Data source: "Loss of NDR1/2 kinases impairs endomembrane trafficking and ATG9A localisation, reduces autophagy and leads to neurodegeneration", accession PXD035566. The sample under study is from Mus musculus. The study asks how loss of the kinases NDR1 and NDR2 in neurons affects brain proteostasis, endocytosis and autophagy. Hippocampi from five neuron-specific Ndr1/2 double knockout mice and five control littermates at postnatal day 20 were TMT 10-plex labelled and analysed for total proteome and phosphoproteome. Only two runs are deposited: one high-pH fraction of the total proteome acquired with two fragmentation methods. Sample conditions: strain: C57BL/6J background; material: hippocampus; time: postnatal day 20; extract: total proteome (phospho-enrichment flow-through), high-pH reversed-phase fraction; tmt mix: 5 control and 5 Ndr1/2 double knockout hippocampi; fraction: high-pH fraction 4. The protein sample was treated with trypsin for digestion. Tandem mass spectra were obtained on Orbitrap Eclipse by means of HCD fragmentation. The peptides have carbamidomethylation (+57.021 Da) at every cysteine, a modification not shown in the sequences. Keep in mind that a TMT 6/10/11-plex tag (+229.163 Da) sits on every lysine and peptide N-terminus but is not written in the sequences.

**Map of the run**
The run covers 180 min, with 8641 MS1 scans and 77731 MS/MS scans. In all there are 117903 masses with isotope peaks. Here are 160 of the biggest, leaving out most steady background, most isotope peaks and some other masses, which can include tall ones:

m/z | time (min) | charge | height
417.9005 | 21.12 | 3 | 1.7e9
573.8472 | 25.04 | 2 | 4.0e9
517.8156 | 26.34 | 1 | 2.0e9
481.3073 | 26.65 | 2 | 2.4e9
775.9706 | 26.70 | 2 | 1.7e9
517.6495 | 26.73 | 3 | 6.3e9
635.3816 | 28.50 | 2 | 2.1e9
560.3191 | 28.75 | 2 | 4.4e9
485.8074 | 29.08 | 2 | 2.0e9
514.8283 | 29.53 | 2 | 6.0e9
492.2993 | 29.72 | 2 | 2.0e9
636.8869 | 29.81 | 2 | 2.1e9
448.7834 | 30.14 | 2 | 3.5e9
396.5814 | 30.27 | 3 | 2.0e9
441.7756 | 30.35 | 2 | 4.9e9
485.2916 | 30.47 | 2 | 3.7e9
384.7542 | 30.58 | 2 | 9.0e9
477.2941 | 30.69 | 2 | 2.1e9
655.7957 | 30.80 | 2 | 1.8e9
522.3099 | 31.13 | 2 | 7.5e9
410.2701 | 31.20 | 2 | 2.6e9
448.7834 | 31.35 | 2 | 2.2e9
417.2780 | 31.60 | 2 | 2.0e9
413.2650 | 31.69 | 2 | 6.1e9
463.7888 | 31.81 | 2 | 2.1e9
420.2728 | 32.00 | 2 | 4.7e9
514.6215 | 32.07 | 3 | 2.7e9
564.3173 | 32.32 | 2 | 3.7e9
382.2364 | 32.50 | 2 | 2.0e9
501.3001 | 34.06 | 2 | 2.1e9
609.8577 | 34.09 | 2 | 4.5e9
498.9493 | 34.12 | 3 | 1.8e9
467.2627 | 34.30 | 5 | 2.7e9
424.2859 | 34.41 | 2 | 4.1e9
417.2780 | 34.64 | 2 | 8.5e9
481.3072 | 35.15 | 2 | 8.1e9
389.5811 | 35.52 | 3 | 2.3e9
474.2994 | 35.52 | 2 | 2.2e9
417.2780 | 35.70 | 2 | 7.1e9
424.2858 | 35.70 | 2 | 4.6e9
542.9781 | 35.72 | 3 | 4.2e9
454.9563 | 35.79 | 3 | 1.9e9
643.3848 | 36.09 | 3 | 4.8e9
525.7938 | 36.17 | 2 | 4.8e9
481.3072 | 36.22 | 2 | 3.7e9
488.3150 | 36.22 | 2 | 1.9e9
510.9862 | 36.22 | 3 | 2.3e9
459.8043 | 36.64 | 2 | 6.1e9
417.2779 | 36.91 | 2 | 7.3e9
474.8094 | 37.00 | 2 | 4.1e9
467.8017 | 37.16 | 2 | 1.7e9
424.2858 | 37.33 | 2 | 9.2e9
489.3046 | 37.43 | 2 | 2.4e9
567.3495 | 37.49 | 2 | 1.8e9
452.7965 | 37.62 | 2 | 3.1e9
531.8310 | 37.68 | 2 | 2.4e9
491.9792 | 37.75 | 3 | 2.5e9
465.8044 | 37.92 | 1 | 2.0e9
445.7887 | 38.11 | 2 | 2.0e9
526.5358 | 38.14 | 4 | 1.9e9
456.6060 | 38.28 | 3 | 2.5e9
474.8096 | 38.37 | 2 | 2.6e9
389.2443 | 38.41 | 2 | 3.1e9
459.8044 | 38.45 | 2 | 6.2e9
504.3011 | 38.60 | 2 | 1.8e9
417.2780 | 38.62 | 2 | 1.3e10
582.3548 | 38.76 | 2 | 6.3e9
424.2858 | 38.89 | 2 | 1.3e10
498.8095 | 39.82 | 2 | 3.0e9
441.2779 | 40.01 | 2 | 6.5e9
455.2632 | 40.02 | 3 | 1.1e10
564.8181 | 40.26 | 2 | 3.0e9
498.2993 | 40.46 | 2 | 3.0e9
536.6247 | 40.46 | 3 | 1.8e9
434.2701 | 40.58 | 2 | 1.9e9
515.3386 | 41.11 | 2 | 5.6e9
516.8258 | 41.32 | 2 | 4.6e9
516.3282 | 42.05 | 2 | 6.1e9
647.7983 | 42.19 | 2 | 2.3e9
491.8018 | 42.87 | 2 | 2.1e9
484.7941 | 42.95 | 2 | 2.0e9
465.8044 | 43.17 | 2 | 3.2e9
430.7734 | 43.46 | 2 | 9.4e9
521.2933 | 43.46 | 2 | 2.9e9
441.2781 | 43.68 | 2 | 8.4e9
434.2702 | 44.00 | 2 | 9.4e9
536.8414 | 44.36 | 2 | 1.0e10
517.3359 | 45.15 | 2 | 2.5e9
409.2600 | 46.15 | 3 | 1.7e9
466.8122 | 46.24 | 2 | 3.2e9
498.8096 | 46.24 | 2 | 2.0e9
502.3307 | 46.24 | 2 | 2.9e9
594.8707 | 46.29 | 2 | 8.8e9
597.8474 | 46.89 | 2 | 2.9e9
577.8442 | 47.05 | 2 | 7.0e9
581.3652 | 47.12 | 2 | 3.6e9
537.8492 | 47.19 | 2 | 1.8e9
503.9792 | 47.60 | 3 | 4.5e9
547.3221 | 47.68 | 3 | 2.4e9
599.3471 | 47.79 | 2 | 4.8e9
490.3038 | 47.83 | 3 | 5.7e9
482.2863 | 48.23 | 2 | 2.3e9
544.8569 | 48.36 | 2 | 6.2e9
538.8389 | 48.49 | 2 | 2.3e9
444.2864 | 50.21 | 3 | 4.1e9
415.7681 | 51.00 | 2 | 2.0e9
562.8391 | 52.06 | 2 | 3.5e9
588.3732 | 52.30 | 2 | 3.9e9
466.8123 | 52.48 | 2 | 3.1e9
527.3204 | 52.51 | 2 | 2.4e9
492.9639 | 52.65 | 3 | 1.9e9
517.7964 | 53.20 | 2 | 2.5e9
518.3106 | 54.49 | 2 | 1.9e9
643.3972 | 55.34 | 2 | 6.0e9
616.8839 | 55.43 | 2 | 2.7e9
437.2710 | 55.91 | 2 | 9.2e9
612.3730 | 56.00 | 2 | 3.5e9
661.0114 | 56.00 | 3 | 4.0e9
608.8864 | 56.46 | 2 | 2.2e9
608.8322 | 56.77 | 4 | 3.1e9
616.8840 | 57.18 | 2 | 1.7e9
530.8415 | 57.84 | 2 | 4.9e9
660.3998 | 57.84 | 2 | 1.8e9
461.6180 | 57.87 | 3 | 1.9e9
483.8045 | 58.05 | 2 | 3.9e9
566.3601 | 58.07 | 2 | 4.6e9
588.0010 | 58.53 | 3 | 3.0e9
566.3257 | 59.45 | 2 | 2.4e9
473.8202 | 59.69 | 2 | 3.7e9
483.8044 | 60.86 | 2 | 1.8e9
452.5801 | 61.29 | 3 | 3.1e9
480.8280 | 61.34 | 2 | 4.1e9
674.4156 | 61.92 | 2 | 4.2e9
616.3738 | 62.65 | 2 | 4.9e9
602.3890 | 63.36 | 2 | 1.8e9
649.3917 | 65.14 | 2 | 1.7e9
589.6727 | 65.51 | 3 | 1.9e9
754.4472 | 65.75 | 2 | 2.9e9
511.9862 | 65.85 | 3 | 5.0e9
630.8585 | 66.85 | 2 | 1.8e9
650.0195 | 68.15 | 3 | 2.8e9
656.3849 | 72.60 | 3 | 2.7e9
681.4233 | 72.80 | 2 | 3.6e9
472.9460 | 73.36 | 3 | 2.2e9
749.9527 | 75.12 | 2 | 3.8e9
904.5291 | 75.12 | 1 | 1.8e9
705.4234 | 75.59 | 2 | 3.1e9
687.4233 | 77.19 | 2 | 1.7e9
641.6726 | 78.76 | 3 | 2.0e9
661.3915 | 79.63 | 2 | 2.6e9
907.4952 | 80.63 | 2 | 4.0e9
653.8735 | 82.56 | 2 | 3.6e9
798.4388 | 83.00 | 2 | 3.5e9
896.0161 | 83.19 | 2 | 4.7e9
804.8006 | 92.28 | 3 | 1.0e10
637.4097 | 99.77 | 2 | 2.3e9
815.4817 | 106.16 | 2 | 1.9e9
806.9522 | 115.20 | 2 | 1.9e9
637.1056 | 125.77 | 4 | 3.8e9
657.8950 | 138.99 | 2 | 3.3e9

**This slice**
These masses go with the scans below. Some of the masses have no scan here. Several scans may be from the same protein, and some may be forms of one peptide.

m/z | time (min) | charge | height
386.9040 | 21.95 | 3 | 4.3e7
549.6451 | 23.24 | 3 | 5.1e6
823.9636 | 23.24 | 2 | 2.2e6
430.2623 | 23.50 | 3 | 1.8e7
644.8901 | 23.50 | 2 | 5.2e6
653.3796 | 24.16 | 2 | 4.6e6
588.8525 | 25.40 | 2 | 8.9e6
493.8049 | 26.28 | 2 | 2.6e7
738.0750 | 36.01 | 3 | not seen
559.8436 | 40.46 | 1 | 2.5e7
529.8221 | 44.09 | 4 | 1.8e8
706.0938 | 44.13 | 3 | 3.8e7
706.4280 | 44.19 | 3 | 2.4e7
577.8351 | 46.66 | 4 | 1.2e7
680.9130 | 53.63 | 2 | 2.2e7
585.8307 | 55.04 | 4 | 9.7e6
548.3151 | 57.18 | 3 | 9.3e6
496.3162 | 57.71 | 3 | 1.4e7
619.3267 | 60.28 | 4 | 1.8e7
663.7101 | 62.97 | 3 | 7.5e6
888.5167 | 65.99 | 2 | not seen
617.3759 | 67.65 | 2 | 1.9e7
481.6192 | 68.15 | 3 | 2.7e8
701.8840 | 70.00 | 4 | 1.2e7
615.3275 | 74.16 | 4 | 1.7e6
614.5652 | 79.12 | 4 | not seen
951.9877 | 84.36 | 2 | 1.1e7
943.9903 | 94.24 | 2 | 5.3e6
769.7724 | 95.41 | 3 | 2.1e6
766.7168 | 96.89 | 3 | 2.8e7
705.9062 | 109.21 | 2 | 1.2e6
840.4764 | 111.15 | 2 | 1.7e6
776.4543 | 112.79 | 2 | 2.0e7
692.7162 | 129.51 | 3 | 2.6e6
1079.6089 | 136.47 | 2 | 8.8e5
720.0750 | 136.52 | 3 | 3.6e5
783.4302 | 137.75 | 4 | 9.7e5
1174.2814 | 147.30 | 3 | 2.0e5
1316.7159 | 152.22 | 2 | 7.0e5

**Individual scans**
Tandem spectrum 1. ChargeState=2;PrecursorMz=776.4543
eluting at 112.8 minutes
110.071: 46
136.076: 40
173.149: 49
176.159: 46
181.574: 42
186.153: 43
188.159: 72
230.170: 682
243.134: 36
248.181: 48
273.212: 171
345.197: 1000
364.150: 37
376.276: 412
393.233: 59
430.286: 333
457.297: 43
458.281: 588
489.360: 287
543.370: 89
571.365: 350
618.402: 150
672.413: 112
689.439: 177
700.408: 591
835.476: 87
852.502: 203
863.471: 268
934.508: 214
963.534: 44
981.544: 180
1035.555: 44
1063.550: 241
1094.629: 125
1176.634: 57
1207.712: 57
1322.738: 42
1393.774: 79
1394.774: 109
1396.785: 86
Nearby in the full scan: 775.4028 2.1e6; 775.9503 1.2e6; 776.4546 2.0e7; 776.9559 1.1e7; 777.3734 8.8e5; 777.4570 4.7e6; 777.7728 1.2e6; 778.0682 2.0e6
Explained peaks: Y immonium = 136.076, intact tag = 230.170, internal IE = 243.134, b1 = 345.197, internal EYA = 364.150, y1 = 376.276, a2 = 430.286, b2 = 458.281, y2 = 489.360, a3 = 543.370, b3 = 571.365, y3 = 618.402, y4-17 = 672.413, y4 = 689.439, b4 = 700.408, y5-17 = 835.476, y5 = 852.502, b5 = 863.471, b6 = 934.508, y6-18 = 963.534, y6 = 981.544, a7 = 1035.555, b7 = 1063.550, y7 = 1094.629, b8 = 1176.634, y8 = 1207.712
Candidates, best first:
* DIIEYAELK: 0.99

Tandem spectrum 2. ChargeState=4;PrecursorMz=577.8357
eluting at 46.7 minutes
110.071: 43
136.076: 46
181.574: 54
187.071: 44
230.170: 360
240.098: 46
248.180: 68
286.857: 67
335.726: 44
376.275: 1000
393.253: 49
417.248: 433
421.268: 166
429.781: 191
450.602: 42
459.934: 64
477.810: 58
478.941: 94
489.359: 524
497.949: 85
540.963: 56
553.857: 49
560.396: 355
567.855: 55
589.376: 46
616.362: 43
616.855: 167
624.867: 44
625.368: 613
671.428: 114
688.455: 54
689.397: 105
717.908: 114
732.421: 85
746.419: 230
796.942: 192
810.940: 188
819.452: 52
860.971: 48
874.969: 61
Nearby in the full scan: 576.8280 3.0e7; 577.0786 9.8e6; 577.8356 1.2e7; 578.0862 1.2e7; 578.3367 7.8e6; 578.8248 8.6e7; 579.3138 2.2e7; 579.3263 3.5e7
Explained peaks: Y immonium = 136.076, internal GE = 187.071, intact tag = 230.170, b3(3+) = 286.857, y1 = 376.275, b6(3+) = 417.248, b3-17(2+) = 421.268, b3(2+) = 429.781, b7(3+) = 459.934, b4-17(2+) = 477.810, b8(3+) = 478.941, y2 = 489.359, b9(3+) = 497.949, b10(3+) = 540.963, y3 = 560.396, b5(2+) = 567.855, b6-18(2+) = 616.362, b6-17(2+) = 616.855, b6(2+) = 625.368, y4-17 = 671.428, y4 = 688.455, b7(2+) = 689.397, b8(2+) = 717.908, b9(2+) = 746.419, b10(2+) = 810.940, b11(2+) = 874.969
Candidates, best first:
* KRDIYDQGGEQAIK: 0.99

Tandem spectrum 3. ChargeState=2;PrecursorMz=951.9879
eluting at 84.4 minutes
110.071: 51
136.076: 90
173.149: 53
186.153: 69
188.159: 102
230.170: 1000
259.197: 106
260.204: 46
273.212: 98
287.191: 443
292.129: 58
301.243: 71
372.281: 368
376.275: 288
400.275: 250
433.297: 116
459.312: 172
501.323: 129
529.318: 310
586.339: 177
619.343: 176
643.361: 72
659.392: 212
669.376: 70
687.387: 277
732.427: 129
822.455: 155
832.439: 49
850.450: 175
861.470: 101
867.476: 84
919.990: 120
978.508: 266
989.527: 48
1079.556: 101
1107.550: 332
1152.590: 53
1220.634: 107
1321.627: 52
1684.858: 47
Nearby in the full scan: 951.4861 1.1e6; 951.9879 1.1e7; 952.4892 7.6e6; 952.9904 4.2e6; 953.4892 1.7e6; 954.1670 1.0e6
Explained peaks: Y immonium = 136.076, intact tag = 230.170, a1 = 259.197, b1 = 287.191, internal YQ = 292.129, a2 = 372.281, y1 = 376.275, b2 = 400.275, y2-64 = 459.312, a3 = 501.323, b3 = 529.318, b4 = 586.339, y3-64 = 619.343, a5 = 659.392, b5-18 = 669.376, b5 = 687.387, y4-64 = 732.427, a6 = 822.455, b6-18 = 832.439, b6 = 850.450, y5-64 = 861.470, parent-64(2+) = 919.990, b7 = 978.508, y6-64 = 989.527, a8 = 1079.556, b8 = 1107.550, y7-64 = 1152.590, b9 = 1220.634
Candidates, best first:
* GIEGTYQELCM(ox)K: 0.99

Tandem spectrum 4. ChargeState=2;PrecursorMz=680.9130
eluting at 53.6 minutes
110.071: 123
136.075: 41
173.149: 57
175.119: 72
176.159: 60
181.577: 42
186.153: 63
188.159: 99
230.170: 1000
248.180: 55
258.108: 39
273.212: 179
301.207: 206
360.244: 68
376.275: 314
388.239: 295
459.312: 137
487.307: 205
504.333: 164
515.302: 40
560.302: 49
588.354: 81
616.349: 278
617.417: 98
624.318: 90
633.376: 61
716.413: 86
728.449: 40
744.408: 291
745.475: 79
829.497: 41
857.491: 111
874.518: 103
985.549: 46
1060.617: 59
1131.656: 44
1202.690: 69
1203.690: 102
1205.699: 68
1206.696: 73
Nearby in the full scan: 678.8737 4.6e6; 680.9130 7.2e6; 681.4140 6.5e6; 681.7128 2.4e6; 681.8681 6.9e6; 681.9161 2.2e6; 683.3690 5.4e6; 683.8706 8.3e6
Explained peaks: intact tag = 230.170, internal EQ = 258.108, a1 = 273.212, b1 = 301.207, a2 = 360.244, y1 = 376.275, b2 = 388.239, a3 = 459.312, b3 = 487.307, y2 = 504.333, a4 = 588.354, b4 = 616.349, y3 = 617.417, a5 = 716.413, y4-17 = 728.449, b5 = 744.408, y4 = 745.475, a6 = 829.497, b6 = 857.491, y5 = 874.518, b7 = 985.549, y7 = 1060.617
Candidates, best first:
* ASVEQLQK: 0.99

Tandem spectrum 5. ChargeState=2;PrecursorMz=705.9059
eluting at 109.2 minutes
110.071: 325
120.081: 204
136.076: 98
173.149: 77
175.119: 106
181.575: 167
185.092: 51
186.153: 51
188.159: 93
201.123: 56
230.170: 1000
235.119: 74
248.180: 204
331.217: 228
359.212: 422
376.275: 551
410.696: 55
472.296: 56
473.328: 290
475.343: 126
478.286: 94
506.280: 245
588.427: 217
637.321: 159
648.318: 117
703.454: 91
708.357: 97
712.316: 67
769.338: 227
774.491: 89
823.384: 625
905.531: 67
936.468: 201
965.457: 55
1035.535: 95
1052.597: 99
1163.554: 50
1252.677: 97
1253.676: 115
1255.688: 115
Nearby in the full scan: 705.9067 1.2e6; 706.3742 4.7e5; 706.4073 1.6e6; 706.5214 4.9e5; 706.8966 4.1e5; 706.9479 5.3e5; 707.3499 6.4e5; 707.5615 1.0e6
Explained peaks: F immonium = 120.081, intact tag = 230.170, a1 = 331.217, b1 = 359.212, y1 = 376.275, y2 = 475.343, a2 = 478.286, b2 = 506.280, y3 = 588.427, b3 = 637.321, y4 = 703.454, b4 = 708.357, y5 = 774.491, b5 = 823.384, y6 = 905.531, b6 = 936.468, b7 = 1035.535, y7 = 1052.597
Candidates, best first:
* EFMADLVK: 0.99

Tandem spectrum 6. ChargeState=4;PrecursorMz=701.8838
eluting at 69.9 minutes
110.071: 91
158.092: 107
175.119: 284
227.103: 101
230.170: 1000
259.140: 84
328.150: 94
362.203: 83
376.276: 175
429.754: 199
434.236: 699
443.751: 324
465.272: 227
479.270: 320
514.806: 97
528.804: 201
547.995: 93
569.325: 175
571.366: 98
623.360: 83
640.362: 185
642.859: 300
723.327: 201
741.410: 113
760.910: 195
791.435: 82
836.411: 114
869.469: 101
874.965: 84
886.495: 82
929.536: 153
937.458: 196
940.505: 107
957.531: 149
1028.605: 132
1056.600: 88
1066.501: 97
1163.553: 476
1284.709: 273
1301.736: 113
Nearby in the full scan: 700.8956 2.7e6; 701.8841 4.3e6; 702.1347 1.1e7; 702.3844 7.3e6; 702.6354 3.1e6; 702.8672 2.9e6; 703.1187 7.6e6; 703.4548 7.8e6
Explained peaks: y1-17 = 158.092, y1 = 175.119, internal PE = 227.103, intact tag = 230.170, y2-17 = 259.140, internal PET = 328.150, y4 = 434.236, b6(2+) = 443.751, b7(2+) = 479.270, b8(2+) = 528.804, b11(3+) = 547.995, b3-17 = 569.325, b13(3+) = 623.360, b4-17 = 640.362, b10(2+) = 642.859, y7 = 723.327, b5-17 = 741.410, y12(2+) = 760.910, y8 = 836.411, b6-17 = 869.469, y14(2+) = 874.965, b6 = 886.495, a7 = 929.536, y9 = 937.458, b7-17 = 940.505, b7 = 957.531, a8 = 1028.605, b8 = 1056.600, y10 = 1066.501, y11 = 1163.553, b10 = 1284.709
Candidates, best first:
* AREATQAVLDKPETLSSDASTR: 0.99

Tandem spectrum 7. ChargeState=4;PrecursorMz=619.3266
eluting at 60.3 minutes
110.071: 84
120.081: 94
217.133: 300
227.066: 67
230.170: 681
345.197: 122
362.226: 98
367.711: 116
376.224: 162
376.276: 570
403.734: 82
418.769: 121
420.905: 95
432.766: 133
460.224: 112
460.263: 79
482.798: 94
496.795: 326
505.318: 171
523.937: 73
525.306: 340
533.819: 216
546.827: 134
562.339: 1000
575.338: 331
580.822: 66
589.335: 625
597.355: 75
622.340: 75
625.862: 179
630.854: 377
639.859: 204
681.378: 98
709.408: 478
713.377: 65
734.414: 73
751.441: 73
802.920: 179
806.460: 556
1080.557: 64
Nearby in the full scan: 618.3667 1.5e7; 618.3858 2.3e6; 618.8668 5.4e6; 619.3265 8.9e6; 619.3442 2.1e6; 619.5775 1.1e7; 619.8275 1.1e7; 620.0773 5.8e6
Explained peaks: H immonium = 110.071, F immonium = 120.081, intact tag = 230.170, b1 = 345.197, b4-17(2+) = 367.711, b4(2+) = 376.224, y1 = 376.276, y5(2+) = 403.734, b5(2+) = 432.766, b6(2+) = 496.795, y2 = 505.318, b7(2+) = 525.306, y3 = 562.339, b8-17(2+) = 580.822, b8(2+) = 589.335, b3-17 = 597.355, b9-18(2+) = 630.854, b9(2+) = 639.859, y4 = 709.408, b10(2+) = 713.377, b4-17 = 734.414, b4 = 751.441, y5 = 806.460
Candidates, best first:
* DRLHLQGQTM(ox)QDPFGEK: 0.99

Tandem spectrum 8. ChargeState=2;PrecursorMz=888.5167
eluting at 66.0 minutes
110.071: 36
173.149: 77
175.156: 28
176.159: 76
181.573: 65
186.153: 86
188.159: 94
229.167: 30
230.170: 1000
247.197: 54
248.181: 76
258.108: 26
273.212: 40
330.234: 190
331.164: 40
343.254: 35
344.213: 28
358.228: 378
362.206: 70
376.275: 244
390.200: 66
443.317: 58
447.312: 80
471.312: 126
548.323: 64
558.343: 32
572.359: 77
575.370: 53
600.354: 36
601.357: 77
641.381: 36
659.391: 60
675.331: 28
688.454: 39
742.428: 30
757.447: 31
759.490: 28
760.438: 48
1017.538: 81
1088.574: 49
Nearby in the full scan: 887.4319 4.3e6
Explained peaks: intact tag = 230.170, internal QE = 258.108, a1 = 330.234, b1 = 358.228, y1 = 376.275, a2 = 443.317, y2 = 447.312, b2 = 471.312, y3-17 = 558.343, b3 = 572.359, y3 = 575.370, b4-18 = 641.381, b4 = 659.391, y4 = 688.454, b5-18 = 742.428, y5 = 759.490, b5 = 760.438, b7 = 1017.538, b8 = 1088.574
Candidates, best first:
* QLTSTQEALQAK: 0.99

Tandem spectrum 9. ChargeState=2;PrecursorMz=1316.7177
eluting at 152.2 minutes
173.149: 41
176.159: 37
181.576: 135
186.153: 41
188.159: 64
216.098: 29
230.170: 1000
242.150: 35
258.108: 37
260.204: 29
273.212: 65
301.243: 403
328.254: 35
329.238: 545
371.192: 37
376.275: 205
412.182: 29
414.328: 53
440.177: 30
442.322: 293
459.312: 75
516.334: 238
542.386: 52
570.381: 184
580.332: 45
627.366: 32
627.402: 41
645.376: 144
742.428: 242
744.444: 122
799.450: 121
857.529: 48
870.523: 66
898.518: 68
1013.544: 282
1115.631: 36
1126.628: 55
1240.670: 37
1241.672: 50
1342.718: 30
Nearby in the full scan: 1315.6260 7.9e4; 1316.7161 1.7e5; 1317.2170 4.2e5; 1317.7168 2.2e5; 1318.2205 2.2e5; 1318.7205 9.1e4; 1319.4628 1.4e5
Explained peaks: internal NT = 216.098, intact tag = 230.170, internal IQ = 242.150, internal QE = 258.108, a1 = 301.243, b1 = 329.238, internal LQE = 371.192, y1 = 376.275, a2 = 414.328, b2 = 442.322, y2-64 = 459.312, y3-64 = 516.334, a3 = 542.386, b3 = 570.381, y3 = 580.332, b4 = 627.402, y4-64 = 645.376, b5 = 742.428, y5-64 = 744.444, b6 = 799.450, y6-64 = 857.529, a7 = 870.523, b7 = 898.518, b8 = 1013.544, b9 = 1126.628, b10 = 1240.670, b10 isotope = 1241.672
Candidates, best first:
* VIQGDGVDINTLQEIVEGM(ox)K: 0.99

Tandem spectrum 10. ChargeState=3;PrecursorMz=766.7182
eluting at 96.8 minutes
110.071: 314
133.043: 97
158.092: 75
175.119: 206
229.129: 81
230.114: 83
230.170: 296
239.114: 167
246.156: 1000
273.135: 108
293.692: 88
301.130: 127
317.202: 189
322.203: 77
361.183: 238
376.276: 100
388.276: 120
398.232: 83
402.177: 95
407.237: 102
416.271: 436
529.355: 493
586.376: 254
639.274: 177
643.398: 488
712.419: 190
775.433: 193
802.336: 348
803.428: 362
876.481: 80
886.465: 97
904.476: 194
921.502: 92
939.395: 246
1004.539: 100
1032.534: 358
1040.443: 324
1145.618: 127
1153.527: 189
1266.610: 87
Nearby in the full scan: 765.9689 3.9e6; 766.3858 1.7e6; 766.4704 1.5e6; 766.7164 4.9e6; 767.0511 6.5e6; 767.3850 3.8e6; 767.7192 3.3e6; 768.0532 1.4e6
Explained peaks: H immonium = 110.071, C(cam) immonium = 133.043, y1-17 = 158.092, y1 = 175.119, y2-17 = 229.129, internal TQ = 230.114, intact tag = 230.170, internal TH = 239.114, y2 = 246.156, internal HY-28 = 273.135, internal HY = 301.130, b1 = 317.202, y3 = 361.183, a2 = 388.276, internal THY = 402.177, b2 = 416.271, b3 = 529.355, b4 = 586.376, y5 = 639.274, b5 = 643.398, a6 = 775.433, y6 = 802.336, b6 = 803.428, a7 = 876.481, b7-18 = 886.465, b7 = 904.476, y7 = 939.395, a8 = 1004.539, b8 = 1032.534, y8 = 1040.443, b9 = 1145.618, y9 = 1153.527, y10 = 1266.610
Candidates, best first:
* SVIGGCTQLLTHYYDDAR: 0.99

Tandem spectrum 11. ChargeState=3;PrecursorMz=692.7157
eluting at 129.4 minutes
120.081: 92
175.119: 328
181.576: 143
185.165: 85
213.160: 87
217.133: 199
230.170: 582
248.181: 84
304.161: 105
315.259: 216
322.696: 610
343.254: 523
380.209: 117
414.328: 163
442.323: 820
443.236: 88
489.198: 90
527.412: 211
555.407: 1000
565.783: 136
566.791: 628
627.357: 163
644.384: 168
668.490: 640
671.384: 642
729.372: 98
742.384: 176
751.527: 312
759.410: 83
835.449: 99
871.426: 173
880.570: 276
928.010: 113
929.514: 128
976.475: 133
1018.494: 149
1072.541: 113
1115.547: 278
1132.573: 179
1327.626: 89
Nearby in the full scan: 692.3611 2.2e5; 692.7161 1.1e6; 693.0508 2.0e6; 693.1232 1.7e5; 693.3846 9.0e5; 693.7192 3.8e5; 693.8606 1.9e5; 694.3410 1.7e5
Explained peaks: F immonium = 120.081, y1 = 175.119, internal VI-28 = 185.165, internal VI = 213.160, intact tag = 230.170, y2 = 304.161, a1 = 315.259, y5(2+) = 322.696, b1 = 343.254, y6(2+) = 380.209, a2 = 414.328, b2 = 442.323, y3-17 = 443.236, internal PFED = 489.198, a3 = 527.412, b3 = 555.407, y9(2+) = 566.791, y5-17 = 627.357, y5 = 644.384, b4 = 668.490, parent-64(3+) = 671.384, y6-17 = 742.384, b5-64 = 751.527, y6 = 759.410, y7-17 = 871.426, b6-64 = 880.570, y8-17 = 1018.494, y9-17 = 1115.547, y9 = 1132.573
Candidates, best first:
* LVILM(ox)EPFEDALRER: 0.99

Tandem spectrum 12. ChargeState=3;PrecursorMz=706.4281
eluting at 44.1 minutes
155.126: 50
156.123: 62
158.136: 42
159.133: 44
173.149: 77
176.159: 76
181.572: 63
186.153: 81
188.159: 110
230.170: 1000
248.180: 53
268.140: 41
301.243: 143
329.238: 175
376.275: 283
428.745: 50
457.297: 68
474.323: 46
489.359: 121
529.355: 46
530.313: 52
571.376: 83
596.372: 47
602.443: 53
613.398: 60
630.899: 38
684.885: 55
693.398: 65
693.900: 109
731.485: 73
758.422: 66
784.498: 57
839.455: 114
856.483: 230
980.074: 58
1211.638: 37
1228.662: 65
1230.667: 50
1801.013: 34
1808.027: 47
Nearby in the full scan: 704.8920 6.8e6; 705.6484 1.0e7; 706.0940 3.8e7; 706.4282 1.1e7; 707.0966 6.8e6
Explained peaks: intact tag = 230.170, a1 = 301.243, b1 = 329.238, y1 = 376.275, b5(2+) = 428.745, b2 = 457.297, y2 = 489.359, internal DGK = 530.313, b3-17 = 596.372, y3 = 602.443, b3 = 613.398, y7(2+) = 630.899, b8-17(2+) = 684.885, b8(2+) = 693.398, b8(2+) isotope = 693.900, y4 = 731.485, b5-17 = 839.455, b5 = 856.483
Candidates, best first:
* VQRQDGKDEIIK picked at isotope +1: 0.99

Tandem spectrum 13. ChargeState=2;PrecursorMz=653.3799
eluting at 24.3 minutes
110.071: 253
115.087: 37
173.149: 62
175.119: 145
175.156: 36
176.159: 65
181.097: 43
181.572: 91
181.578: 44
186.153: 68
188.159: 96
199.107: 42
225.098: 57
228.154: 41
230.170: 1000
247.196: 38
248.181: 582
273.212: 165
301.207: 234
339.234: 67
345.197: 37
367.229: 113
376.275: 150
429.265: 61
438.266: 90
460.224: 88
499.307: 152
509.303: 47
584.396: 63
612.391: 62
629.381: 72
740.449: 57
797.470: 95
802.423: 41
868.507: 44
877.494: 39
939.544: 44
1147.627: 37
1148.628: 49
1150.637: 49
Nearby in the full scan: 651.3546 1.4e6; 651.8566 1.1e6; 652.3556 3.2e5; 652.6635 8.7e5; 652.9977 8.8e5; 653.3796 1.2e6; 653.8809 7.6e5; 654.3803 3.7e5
Explained peaks: intact tag = 230.170, a1 = 273.212, b1 = 301.207, y1 = 376.275, b2 = 429.265, b6 = 802.423, y6 = 877.494
Candidates, best first:
* AQTSANQK: 0.99

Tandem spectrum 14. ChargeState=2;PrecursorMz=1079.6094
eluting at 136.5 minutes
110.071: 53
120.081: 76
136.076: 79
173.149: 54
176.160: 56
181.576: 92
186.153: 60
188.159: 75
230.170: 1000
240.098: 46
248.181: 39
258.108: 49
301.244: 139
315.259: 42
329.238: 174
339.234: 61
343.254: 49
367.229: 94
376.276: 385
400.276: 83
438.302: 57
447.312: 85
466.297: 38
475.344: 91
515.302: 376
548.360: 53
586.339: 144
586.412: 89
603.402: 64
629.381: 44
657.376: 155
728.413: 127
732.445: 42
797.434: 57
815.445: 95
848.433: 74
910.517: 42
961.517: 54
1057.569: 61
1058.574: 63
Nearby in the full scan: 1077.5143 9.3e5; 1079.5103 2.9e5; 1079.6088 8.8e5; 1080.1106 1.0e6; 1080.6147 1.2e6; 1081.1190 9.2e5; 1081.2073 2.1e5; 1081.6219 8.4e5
Explained peaks: intact tag = 230.170, internal EQ-18 = 240.098, internal EQ = 258.108, a1 = 301.244, b1 = 329.238, y1 = 376.276, b2 = 400.276, y2 = 475.344, b3 = 515.302, b4 = 586.339, y3 = 603.402, a5 = 629.381, b5 = 657.376, b6 = 728.413, y4 = 732.445, b7-18 = 797.434, b7 = 815.445, b8-18 = 910.517, b9 = 1057.569, b9 isotope = 1058.574
Candidates, best first:
* VADAAASLEQQLEQVK: 0.99

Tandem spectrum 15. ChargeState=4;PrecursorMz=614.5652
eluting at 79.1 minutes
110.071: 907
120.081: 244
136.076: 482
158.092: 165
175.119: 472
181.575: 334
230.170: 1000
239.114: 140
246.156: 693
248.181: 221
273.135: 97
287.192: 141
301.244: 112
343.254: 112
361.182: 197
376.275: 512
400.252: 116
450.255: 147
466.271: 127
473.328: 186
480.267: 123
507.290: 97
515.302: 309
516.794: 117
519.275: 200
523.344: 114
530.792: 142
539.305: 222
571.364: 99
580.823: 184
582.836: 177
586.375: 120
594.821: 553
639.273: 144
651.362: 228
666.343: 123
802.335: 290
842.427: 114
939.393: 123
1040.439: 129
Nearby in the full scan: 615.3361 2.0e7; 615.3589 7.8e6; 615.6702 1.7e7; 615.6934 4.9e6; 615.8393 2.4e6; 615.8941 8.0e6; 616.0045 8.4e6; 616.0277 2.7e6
Explained peaks: H immonium = 110.071, Y immonium = 136.076, y1-17 = 158.092, y1 = 175.119, intact tag = 230.170, internal TH = 239.114, y2 = 246.156, y3 = 361.182, b6(2+) = 400.252, b7(2+) = 480.267, b8(2+) = 530.792, b9(2+) = 594.821, y5 = 639.273, b10(2+) = 651.362, y6 = 802.335, y7 = 939.393, y8 = 1040.439
Candidates, best first:
* RSVIGGCTQLLTHYYDDAR picked at isotope +1: 0.99

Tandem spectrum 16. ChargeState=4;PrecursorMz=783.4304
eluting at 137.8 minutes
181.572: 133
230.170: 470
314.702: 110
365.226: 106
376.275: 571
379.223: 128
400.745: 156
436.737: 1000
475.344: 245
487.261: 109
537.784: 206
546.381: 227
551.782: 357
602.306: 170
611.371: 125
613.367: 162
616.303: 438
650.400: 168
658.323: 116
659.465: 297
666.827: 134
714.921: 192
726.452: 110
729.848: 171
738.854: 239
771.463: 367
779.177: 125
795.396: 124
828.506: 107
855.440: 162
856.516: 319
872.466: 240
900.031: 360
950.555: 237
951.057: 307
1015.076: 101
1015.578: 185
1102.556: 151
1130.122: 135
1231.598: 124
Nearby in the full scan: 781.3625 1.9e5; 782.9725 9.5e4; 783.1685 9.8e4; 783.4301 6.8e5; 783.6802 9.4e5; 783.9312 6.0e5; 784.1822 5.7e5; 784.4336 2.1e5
Explained peaks: intact tag = 230.170, b3(2+) = 314.702, y1 = 376.275, b4(2+) = 379.223, b5(2+) = 436.737, y2 = 475.344, b6(2+) = 487.261, y3 = 546.381, b7(2+) = 551.782, b3-17 = 611.371, b8(2+) = 616.303, y9(2+) = 650.400, y4 = 659.465, b9(2+) = 666.827, y10(2+) = 714.921, b11-18(2+) = 729.848, b11(2+) = 738.854, y11(2+) = 771.463, parent-17(4+) = 779.177, b12(2+) = 795.396, b5-17 = 855.440, y13(2+) = 856.516, b5 = 872.466, y14(2+) = 900.031, y15(2+) = 950.555, y15(2+) isotope = 951.057, y16(2+) = 1015.076, y16(2+) isotope = 1015.578, b7 = 1102.556, y18(2+) = 1130.122, b8 = 1231.598
Candidates, best first:
* RLEEDTEETSGLLEQLRQDLAVK: 0.99

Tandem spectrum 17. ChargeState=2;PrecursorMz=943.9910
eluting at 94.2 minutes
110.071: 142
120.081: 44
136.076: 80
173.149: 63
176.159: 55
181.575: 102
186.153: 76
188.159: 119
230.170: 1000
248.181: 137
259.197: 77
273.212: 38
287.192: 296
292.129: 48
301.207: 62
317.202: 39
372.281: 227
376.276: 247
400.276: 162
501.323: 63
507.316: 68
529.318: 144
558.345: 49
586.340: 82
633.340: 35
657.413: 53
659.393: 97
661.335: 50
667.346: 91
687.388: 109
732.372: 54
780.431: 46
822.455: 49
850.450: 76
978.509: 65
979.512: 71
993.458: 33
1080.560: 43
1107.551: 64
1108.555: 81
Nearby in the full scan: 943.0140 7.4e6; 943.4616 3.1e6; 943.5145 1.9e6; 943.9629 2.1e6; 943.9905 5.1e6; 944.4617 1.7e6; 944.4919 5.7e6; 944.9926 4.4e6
Compared with scan 3, this peptide measures about 15.99 Da lighter. The peaks in common include scan 3's b2, b3, b4, b5, b6, b7, b8 and y1.
Explained peaks: Y immonium = 136.076, intact tag = 230.170, a1 = 259.197, b1 = 287.192, internal YQ = 292.129, a2 = 372.281, y1 = 376.276, b2 = 400.276, a3 = 501.323, y2 = 507.316, b3 = 529.318, a4 = 558.345, b4 = 586.340, a5 = 659.393, y3 = 667.346, b5 = 687.388, y4 = 780.431, a6 = 822.455, b6 = 850.450, b7 = 978.509, b7 isotope = 979.512, b8 = 1107.551, b8 isotope = 1108.555
Candidates, best first:
* GIEGTYQELCMK: 0.99

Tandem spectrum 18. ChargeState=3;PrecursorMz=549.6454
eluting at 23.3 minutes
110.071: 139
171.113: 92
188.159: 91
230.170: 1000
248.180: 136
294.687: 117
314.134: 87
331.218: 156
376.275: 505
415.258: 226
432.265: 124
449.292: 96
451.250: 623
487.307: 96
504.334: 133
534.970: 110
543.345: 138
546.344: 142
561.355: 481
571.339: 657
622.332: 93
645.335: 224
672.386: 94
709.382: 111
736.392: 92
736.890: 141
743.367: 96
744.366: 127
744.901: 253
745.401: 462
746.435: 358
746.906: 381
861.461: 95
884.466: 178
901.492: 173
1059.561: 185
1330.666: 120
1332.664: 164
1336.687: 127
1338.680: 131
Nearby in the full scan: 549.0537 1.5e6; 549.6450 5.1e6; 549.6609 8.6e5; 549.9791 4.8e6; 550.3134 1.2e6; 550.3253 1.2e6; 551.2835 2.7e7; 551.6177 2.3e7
Explained peaks: intact tag = 230.170, b3(2+) = 294.687, internal PTD = 314.134, b1 = 331.218, y1 = 376.275, b2 = 432.265, b6(2+) = 451.250, y2-17 = 487.307, y2 = 504.334, y3-18 = 543.345, y3 = 561.355, b3-17 = 571.339, y4-17 = 672.386, y5 = 746.435, y6 = 861.461, b6-17 = 884.466, b6 = 901.492, y8 = 1059.561
Candidates, best first:
* TTRPTDGQGQK: 0.99

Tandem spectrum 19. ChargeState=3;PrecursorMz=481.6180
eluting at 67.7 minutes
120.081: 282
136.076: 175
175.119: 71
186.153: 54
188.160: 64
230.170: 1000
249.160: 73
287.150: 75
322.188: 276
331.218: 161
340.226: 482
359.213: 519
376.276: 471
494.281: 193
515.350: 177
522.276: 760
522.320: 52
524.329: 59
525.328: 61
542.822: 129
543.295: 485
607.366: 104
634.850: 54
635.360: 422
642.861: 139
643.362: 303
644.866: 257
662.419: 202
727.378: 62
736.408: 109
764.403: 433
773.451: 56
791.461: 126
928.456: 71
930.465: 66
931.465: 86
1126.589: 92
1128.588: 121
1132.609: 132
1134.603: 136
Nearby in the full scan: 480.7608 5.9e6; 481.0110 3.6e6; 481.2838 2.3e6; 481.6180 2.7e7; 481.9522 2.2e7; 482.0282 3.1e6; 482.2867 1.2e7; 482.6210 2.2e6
Explained peaks: F immonium = 120.081, Y immonium = 136.076, intact tag = 230.170, a1 = 331.218, y3(2+) = 340.226, b1 = 359.213, y1 = 376.276, a2 = 494.281, y2-17 = 515.350, b2 = 522.276, y6(2+) = 542.822, a3 = 607.366, b3 = 635.360, y3-17 = 662.419, a4 = 736.408, b4 = 764.403, y4-17 = 791.461
Candidates, best first:
* EYLEFRK: 0.99

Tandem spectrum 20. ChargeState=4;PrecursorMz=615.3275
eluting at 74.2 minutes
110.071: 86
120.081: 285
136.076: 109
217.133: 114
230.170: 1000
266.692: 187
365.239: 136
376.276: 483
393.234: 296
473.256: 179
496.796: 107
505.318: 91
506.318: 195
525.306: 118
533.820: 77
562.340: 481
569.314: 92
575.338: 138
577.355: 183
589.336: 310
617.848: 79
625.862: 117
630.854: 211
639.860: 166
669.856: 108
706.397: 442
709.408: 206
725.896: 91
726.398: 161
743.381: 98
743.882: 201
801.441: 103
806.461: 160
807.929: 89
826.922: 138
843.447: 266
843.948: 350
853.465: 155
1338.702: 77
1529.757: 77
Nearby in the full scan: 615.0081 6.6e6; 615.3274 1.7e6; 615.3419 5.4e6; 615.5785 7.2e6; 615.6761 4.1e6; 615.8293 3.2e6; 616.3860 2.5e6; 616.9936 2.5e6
Compared with scan 7, this peptide measures about 16.00 Da lighter. Shared peaks include that scan's b7(2+), b8(2+), b9(2+), y1, y2, y3, y4 and y5.
Explained peaks: H immonium = 110.071, F immonium = 120.081, intact tag = 230.170, y1 = 376.276, b6(2+) = 496.796, y2 = 505.318, b7(2+) = 525.306, y3 = 562.340, b8(2+) = 589.336, b9-18(2+) = 630.854, b9(2+) = 639.860, y4 = 709.408, y5 = 806.461, b12(2+) = 826.922
Candidates, best first:
* DRLHLQGQTMQDPFGEK: 0.99

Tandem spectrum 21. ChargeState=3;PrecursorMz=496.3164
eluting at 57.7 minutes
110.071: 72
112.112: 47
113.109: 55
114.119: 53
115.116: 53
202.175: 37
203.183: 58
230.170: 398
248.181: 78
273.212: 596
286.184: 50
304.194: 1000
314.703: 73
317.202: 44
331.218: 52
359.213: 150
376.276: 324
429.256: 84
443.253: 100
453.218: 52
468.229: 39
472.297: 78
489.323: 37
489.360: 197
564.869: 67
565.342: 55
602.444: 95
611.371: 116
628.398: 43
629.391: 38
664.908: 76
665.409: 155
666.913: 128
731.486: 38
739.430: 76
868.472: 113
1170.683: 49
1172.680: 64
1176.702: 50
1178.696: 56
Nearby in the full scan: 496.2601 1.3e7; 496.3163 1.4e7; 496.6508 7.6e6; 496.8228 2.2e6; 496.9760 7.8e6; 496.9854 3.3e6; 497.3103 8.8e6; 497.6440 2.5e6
Explained peaks: intact tag = 230.170, b3(2+) = 314.703, a1 = 331.218, b1 = 359.213, y1 = 376.276, b5(2+) = 443.253, b2 = 472.297, y2 = 489.360, y7(2+) = 564.869, y3 = 602.444, b3-17 = 611.371, b3 = 628.398, y4 = 731.486, b4-17 = 739.430, b5-17 = 868.472
Candidates, best first:
* ELRQELIK: 0.60
* ELRQELLK: 0.35
Leucine and isoleucine cannot be told apart here.

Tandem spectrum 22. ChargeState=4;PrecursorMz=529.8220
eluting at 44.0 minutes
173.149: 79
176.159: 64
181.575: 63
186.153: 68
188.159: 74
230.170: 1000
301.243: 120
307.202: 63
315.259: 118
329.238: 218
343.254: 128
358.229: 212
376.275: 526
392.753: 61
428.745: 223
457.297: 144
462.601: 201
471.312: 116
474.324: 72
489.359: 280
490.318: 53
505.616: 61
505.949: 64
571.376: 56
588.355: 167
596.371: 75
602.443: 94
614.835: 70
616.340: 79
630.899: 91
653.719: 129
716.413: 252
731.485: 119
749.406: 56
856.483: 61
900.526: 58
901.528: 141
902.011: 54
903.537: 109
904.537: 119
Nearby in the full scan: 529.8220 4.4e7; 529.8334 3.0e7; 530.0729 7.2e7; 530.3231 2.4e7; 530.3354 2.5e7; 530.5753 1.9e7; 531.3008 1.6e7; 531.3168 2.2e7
Explained peaks: intact tag = 230.170, a1 = 301.243, b3(2+) = 307.202, b1 = 329.238, y1 = 376.275, b5(2+) = 428.745, b2 = 457.297, b8(3+) = 462.601, y2 = 489.359, b9(3+) = 505.616, b9(3+) isotope = 505.949, b3-17 = 596.371, y3 = 602.443, y7(2+) = 630.899, y4 = 731.485, b9-17(2+) = 749.406, b5 = 856.483
Candidates, best first:
* VQRQDGKDEIIK: 0.99

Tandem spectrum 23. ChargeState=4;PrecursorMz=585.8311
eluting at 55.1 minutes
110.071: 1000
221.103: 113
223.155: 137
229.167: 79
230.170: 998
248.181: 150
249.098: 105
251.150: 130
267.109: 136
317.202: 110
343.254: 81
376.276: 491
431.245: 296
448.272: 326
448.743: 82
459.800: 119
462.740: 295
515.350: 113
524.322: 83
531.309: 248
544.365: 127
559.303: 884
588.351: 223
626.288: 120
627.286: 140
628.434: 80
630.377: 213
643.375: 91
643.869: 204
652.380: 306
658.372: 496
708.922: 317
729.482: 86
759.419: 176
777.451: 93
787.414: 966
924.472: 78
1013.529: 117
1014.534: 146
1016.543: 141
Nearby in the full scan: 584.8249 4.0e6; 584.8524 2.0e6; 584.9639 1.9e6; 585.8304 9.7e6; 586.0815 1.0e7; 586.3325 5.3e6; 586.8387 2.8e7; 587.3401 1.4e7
Explained peaks: H immonium = 110.071, internal HL-28 = 223.155, intact tag = 230.170, internal EH-18 = 249.098, internal HL = 251.150, internal EH = 267.109, b1 = 317.202, y1 = 376.276, b2 = 431.245, y6(2+) = 459.800, b6(2+) = 462.740, y2-17 = 515.350, y7(2+) = 524.322, a3 = 531.309, b3 = 559.303, y8(2+) = 588.351, y3-17 = 628.434, a4 = 630.377, y9-18(2+) = 643.375, y9-17(2+) = 643.869, y9(2+) = 652.380, b4 = 658.372, y10(2+) = 708.922, y4-17 = 729.482, a5 = 759.419, y11(2+) = 777.451, b5 = 787.414, b6 = 924.472
Candidates, best first:
* SNQVEHLQQETATLRK: 0.99

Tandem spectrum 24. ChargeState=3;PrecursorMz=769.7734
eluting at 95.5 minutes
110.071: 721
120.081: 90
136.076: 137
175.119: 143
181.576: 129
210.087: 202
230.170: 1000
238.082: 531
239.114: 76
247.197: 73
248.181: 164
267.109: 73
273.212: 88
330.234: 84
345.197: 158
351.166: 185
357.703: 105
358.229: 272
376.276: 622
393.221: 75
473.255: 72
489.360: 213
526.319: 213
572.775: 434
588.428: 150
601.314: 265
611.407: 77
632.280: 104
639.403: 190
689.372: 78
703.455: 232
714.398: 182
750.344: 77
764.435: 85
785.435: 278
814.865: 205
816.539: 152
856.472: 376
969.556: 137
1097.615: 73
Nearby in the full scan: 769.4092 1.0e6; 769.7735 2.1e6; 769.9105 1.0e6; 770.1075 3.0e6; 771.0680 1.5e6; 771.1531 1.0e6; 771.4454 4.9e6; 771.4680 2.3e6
Explained peaks: H immonium = 110.071, intact tag = 230.170, internal EH-28 = 239.114, internal EH = 267.109, b1 = 345.197, y1 = 376.276, b2 = 473.255, y2 = 489.360, y3 = 588.428, b3 = 601.314, y4 = 703.455, b4 = 714.398, b5 = 785.435, y5 = 816.539, b6 = 856.472, b7 = 969.556, b8 = 1097.615
Candidates, best first:
* DQQLAALQQEHLDVIK: 0.99

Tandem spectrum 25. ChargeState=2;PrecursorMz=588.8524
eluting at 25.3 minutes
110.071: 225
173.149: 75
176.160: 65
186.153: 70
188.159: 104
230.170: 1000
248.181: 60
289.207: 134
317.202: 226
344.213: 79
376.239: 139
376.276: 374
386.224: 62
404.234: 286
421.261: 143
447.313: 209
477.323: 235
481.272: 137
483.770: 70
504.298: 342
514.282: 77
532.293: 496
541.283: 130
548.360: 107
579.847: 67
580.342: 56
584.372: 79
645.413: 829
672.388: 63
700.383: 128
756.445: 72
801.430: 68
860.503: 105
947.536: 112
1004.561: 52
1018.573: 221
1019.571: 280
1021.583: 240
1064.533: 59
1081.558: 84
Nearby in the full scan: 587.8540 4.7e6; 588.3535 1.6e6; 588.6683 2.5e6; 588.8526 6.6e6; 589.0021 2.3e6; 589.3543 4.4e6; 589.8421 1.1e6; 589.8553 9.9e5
Explained peaks: intact tag = 230.170, a1 = 289.207, b1 = 317.202, a2 = 376.239, y1 = 376.276, b2-18 = 386.224, b2 = 404.234, y2 = 477.323, a3 = 504.298, b3-18 = 514.282, b3 = 532.293, y3 = 548.360, parent-18(2+) = 579.847, parent-17(2+) = 580.342, y4 = 645.413, a5 = 672.388, b5 = 700.383, y5-17 = 756.445, b6 = 801.430, y6 = 860.503
Candidates, best first:
* SSQPATK: 0.99

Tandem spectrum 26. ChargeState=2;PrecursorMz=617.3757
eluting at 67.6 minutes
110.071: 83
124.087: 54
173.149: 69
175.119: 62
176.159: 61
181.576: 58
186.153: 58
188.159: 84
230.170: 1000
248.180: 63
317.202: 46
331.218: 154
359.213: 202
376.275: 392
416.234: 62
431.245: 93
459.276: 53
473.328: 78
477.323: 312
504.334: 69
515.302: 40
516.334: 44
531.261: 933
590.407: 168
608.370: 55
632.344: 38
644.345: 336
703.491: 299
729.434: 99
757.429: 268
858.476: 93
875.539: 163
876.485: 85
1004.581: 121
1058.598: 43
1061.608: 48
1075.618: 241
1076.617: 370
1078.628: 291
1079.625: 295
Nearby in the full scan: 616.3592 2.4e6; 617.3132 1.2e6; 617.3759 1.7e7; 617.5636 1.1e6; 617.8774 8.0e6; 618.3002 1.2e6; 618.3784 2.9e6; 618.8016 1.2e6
Explained peaks: intact tag = 230.170, a1 = 331.218, b1 = 359.213, y1 = 376.275, b2 = 416.234, y2 = 477.323, b3 = 531.261, y3 = 590.407, parent-18(2+) = 608.370, b4 = 644.345, y4 = 703.491, a5 = 729.434, b5 = 757.429, b6 = 858.476, y6 = 875.539
Candidates, best first:
* EGDLLTK: 0.99

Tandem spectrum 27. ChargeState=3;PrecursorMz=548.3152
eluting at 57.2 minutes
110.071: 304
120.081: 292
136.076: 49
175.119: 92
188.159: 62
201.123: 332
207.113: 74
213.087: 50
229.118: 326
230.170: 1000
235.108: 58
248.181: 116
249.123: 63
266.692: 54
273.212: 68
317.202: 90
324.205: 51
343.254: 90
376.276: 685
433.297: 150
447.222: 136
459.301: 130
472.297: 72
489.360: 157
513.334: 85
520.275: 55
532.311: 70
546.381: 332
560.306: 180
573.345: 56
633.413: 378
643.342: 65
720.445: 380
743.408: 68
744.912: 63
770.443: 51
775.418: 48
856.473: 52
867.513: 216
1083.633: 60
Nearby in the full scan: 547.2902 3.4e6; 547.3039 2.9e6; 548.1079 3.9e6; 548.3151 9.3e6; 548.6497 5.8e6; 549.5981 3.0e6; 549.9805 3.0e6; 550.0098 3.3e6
Explained peaks: no assignments
Candidates, best first: none found

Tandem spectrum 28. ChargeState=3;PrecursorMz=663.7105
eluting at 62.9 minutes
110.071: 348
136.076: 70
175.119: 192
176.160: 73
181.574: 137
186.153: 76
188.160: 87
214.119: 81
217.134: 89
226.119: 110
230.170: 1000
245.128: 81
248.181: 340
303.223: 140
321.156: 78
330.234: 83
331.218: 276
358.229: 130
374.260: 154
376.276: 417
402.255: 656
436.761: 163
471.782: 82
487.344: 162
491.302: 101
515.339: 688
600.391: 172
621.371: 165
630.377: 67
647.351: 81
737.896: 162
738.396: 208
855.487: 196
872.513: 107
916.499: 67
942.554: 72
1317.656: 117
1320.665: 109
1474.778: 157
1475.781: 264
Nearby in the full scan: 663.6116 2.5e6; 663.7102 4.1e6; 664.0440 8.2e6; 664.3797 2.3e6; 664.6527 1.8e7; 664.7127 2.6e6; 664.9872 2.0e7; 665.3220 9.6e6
Explained peaks: internal PF-28 = 217.134, internal PQ = 226.119, intact tag = 230.170, internal PF = 245.128, a1 = 303.223, b1 = 331.218, a2 = 374.260, y1 = 376.276, b2 = 402.255, y5(2+) = 436.761, a3 = 487.344, y2 = 491.302, b3 = 515.339, y3-17 = 630.377, y10(2+) = 737.896, y10(2+) isotope = 738.396, y5-17 = 855.487, y5 = 872.513, y10 = 1474.778, y10 isotope = 1475.781
Candidates, best first:
* TAIPFTQEPQRDK: 0.99

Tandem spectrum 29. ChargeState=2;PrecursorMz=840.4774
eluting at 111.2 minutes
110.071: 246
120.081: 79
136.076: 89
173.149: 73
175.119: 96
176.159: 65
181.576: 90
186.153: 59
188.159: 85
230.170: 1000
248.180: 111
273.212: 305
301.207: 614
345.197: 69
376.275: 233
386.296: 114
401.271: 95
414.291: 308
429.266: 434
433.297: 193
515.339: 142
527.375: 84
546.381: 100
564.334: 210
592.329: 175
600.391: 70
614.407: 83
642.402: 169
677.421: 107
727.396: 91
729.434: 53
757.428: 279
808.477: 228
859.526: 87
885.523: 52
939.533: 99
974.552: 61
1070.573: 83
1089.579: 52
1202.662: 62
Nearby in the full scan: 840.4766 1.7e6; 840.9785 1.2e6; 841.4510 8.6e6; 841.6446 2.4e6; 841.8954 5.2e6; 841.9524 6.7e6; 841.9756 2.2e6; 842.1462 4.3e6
Explained peaks: intact tag = 230.170, a1 = 273.212, b1 = 301.207, y1 = 376.275, a2 = 386.296, b2 = 414.291, y2 = 433.297, b3 = 527.375, y3 = 546.381, a4 = 614.407, b4 = 642.402, y4 = 677.421, a5 = 729.434, b5 = 757.428, parent-64(2+) = 808.477, y6-64 = 859.526, b7-64 = 939.533, y7-64 = 974.552, b8-64 = 1070.573, y8-64 = 1089.579, y9-64 = 1202.662
Candidates, best first:
* AILDDM(ox)VMLGK: 0.98

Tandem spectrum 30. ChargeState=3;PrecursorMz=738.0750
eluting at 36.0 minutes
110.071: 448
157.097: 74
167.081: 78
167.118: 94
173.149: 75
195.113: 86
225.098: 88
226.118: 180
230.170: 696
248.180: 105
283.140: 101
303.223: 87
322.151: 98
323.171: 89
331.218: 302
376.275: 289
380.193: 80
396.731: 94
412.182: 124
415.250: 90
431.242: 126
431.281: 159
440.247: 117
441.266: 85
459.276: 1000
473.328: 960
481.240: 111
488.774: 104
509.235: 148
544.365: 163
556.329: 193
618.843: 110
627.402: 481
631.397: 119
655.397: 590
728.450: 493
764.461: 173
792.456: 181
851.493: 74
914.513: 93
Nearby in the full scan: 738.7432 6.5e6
Explained peaks: H immonium = 110.071, internal PP-28 = 167.118, internal PP = 195.113, internal HS = 225.098, internal QP = 226.118, intact tag = 230.170, internal PQG = 283.140, a1 = 303.223, internal HSP = 322.151, internal PPQ = 323.171, b1 = 331.218, y1 = 376.275, internal PPQG = 380.193, b5(2+) = 396.731, internal PQGE = 412.182, b6-18(2+) = 431.242, a2 = 431.281, b6(2+) = 440.247, b2-18 = 441.266, b2 = 459.276, y2 = 473.328, b7(2+) = 488.774, internal PPQGE = 509.235, y3 = 544.365, b3 = 556.329, y10(2+) = 618.843, a4 = 627.402, y4 = 631.397, b4 = 655.397, y5 = 728.450, a5 = 764.461, b5 = 792.456, y7 = 914.513
Candidates, best first:
* TQPVHSPPPQGEPSAPK: 0.99

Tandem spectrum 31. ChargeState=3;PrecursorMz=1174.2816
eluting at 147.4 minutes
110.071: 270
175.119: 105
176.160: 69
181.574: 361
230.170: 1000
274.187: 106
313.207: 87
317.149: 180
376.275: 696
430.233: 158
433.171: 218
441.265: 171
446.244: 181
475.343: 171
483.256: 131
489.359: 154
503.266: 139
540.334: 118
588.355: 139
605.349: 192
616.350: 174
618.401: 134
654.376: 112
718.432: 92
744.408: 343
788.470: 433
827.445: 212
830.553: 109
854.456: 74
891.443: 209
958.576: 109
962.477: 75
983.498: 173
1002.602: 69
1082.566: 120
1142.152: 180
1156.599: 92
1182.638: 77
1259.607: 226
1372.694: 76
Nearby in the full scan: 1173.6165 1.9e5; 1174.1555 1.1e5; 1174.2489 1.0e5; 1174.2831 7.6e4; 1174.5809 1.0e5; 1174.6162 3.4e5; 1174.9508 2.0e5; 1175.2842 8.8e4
Explained peaks: H immonium = 110.071, intact tag = 230.170, y1 = 376.275, internal PYGD = 433.171, b2 = 446.244, y2 = 475.343, b3 = 503.266, a4 = 588.355, b4 = 616.350, b5 = 744.408, y5 = 788.470, b6-64 = 827.445, b6 = 891.443, y7 = 958.576, b10-64 = 1259.607, b11-64 = 1372.694
Candidates, best first:
* TDGIQM(ox)PYGDILLHTGDFTELGLPSEVK: 0.90

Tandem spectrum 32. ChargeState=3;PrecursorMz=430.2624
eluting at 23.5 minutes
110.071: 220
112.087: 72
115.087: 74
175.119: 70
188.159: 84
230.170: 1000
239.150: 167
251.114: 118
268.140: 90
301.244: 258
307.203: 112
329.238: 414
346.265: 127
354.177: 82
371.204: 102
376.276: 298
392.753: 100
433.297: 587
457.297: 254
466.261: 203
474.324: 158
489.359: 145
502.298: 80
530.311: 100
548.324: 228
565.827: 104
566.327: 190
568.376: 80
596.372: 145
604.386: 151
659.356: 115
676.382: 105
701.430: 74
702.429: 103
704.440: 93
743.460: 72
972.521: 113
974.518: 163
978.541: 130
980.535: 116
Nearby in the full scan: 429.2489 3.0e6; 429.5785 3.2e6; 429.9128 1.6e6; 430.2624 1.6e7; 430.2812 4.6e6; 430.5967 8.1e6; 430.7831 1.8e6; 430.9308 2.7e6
Compared with scan 22, the neutral mass is about 827.49 Da lighter. Shared peaks include that scan's b1, b2, b3(2+) and y1.
Explained peaks: R-17 immonium = 112.087, intact tag = 230.170, a1 = 301.244, b3(2+) = 307.203, b1 = 329.238, y1 = 376.276, y2 = 433.297, b2 = 457.297, y3-18 = 530.311, y3 = 548.324, b3-17 = 596.372, y4-17 = 659.356, y4 = 676.382
Candidates, best first:
* VQRQDGK: 0.99

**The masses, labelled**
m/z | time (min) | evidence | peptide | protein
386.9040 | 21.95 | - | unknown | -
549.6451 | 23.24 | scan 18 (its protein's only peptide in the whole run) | TTRPTDGQGQK | Tgoln1 (or a close relative) (rests on one peptide)
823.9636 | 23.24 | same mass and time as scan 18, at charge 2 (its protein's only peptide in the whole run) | TTRPTDGQGQK | Tgoln1 (or a close relative) (rests on one peptide)
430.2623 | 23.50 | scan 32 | VQRQDGK | Cyfip2
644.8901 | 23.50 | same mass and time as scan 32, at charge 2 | VQRQDGK | Cyfip2
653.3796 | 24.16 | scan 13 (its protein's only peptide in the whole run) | AQTSANQK | Exosc9 (rests on one peptide)
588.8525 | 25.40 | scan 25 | SSQPATK | Golga3
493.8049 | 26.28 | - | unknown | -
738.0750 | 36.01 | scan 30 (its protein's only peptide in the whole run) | TQPVHSPPPQGEPSAPK | Ncam1 (rests on one peptide)
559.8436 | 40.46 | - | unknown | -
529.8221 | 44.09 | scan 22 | VQRQDGKDEIIK | Cyfip2
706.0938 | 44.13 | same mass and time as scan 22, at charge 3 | VQRQDGKDEIIK | Cyfip2
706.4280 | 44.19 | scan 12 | VQRQDGKDEIIK picked at isotope +1 | Cyfip2
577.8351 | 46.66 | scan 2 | KRDIYDQGGEQAIK | Dnaja4
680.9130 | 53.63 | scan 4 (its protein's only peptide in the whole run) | ASVEQLQK | Ngly1 (rests on one peptide)
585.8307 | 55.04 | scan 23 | SNQVEHLQQETATLRK | Golga3
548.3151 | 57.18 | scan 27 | unknown | -
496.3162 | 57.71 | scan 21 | ELRQELIK (I or L uncertain) | Golga3 (or a close relative)
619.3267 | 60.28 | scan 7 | DRLHLQGQTM(ox)QDPFGEK | Ube2z
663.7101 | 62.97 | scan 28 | TAIPFTQEPQRDK | Cyfip2
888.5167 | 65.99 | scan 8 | QLTSTQEALQAK | Golga3
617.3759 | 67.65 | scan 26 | EGDLLTK | Cyfip2 (or a close relative)
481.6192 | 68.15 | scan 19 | EYLEFRK | Nipsnap1
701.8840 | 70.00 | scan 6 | AREATQAVLDKPETLSSDASTR | Acadvl
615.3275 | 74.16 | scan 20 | DRLHLQGQTMQDPFGEK | Ube2z
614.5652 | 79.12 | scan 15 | RSVIGGCTQLLTHYYDDAR picked at isotope +1 | Acsl6
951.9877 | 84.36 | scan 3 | GIEGTYQELCM(ox)K | Acsl6
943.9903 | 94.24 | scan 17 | GIEGTYQELCMK | Acsl6
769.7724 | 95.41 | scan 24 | DQQLAALQQEHLDVIK | Golga3
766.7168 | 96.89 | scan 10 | SVIGGCTQLLTHYYDDAR | Acsl6
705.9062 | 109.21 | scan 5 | EFMADLVK | Mpped2
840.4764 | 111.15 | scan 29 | AILDDM(ox)VMLGK | Acsl6
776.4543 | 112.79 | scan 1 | DIIEYAELK | Cyfip2
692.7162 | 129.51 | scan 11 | LVILM(ox)EPFEDALRER | Acsl6
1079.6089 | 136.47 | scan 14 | VADAAASLEQQLEQVK | Golga3
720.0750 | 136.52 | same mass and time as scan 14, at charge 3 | VADAAASLEQQLEQVK | Golga3
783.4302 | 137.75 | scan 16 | RLEEDTEETSGLLEQLRQDLAVK | Golga3
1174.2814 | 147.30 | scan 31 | TDGIQM(ox)PYGDILLHTGDFTELGLPSEVK | Mpped2
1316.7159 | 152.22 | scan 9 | VIQGDGVDINTLQEIVEGM(ox)K | Nampt

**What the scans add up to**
- Scans 1, 12, 22, 26, 28 and 32: 5 peptides of Cytoplasmic FMR1-interacting protein 2 (Cyfip2, Q5SQX6). These scans cover residues 866-878, 981-989, 1076-1082 and 1185-1196 of its 1253 residues. 1 of the peptides could also come from a close relative.
- Scans 3, 10, 11, 15, 17 and 29: 5 peptides of Long-chain-fatty-acid--CoA ligase 6 (Acsl6, Q91WC3). These scans cover residues 72-90, 223-237, 616-627 and 633-643 of its 697 residues.
- Scans 5 and 31: 2 peptides of Metallophosphoesterase MPPED2 (Mpped2, Q9CZJ0). These scans cover residues 70-97 and 125-132 of its 294 residues.
- Scans 8, 14, 16, 21, 23, 24 and 25: 7 peptides of Golgin subfamily A member 3 (Golga3, P55937). These scans cover residues 174-180, 683-698, 705-732, 794-832 and 878-885 of its 1487 residues. 1 of the peptides could also come from a close relative.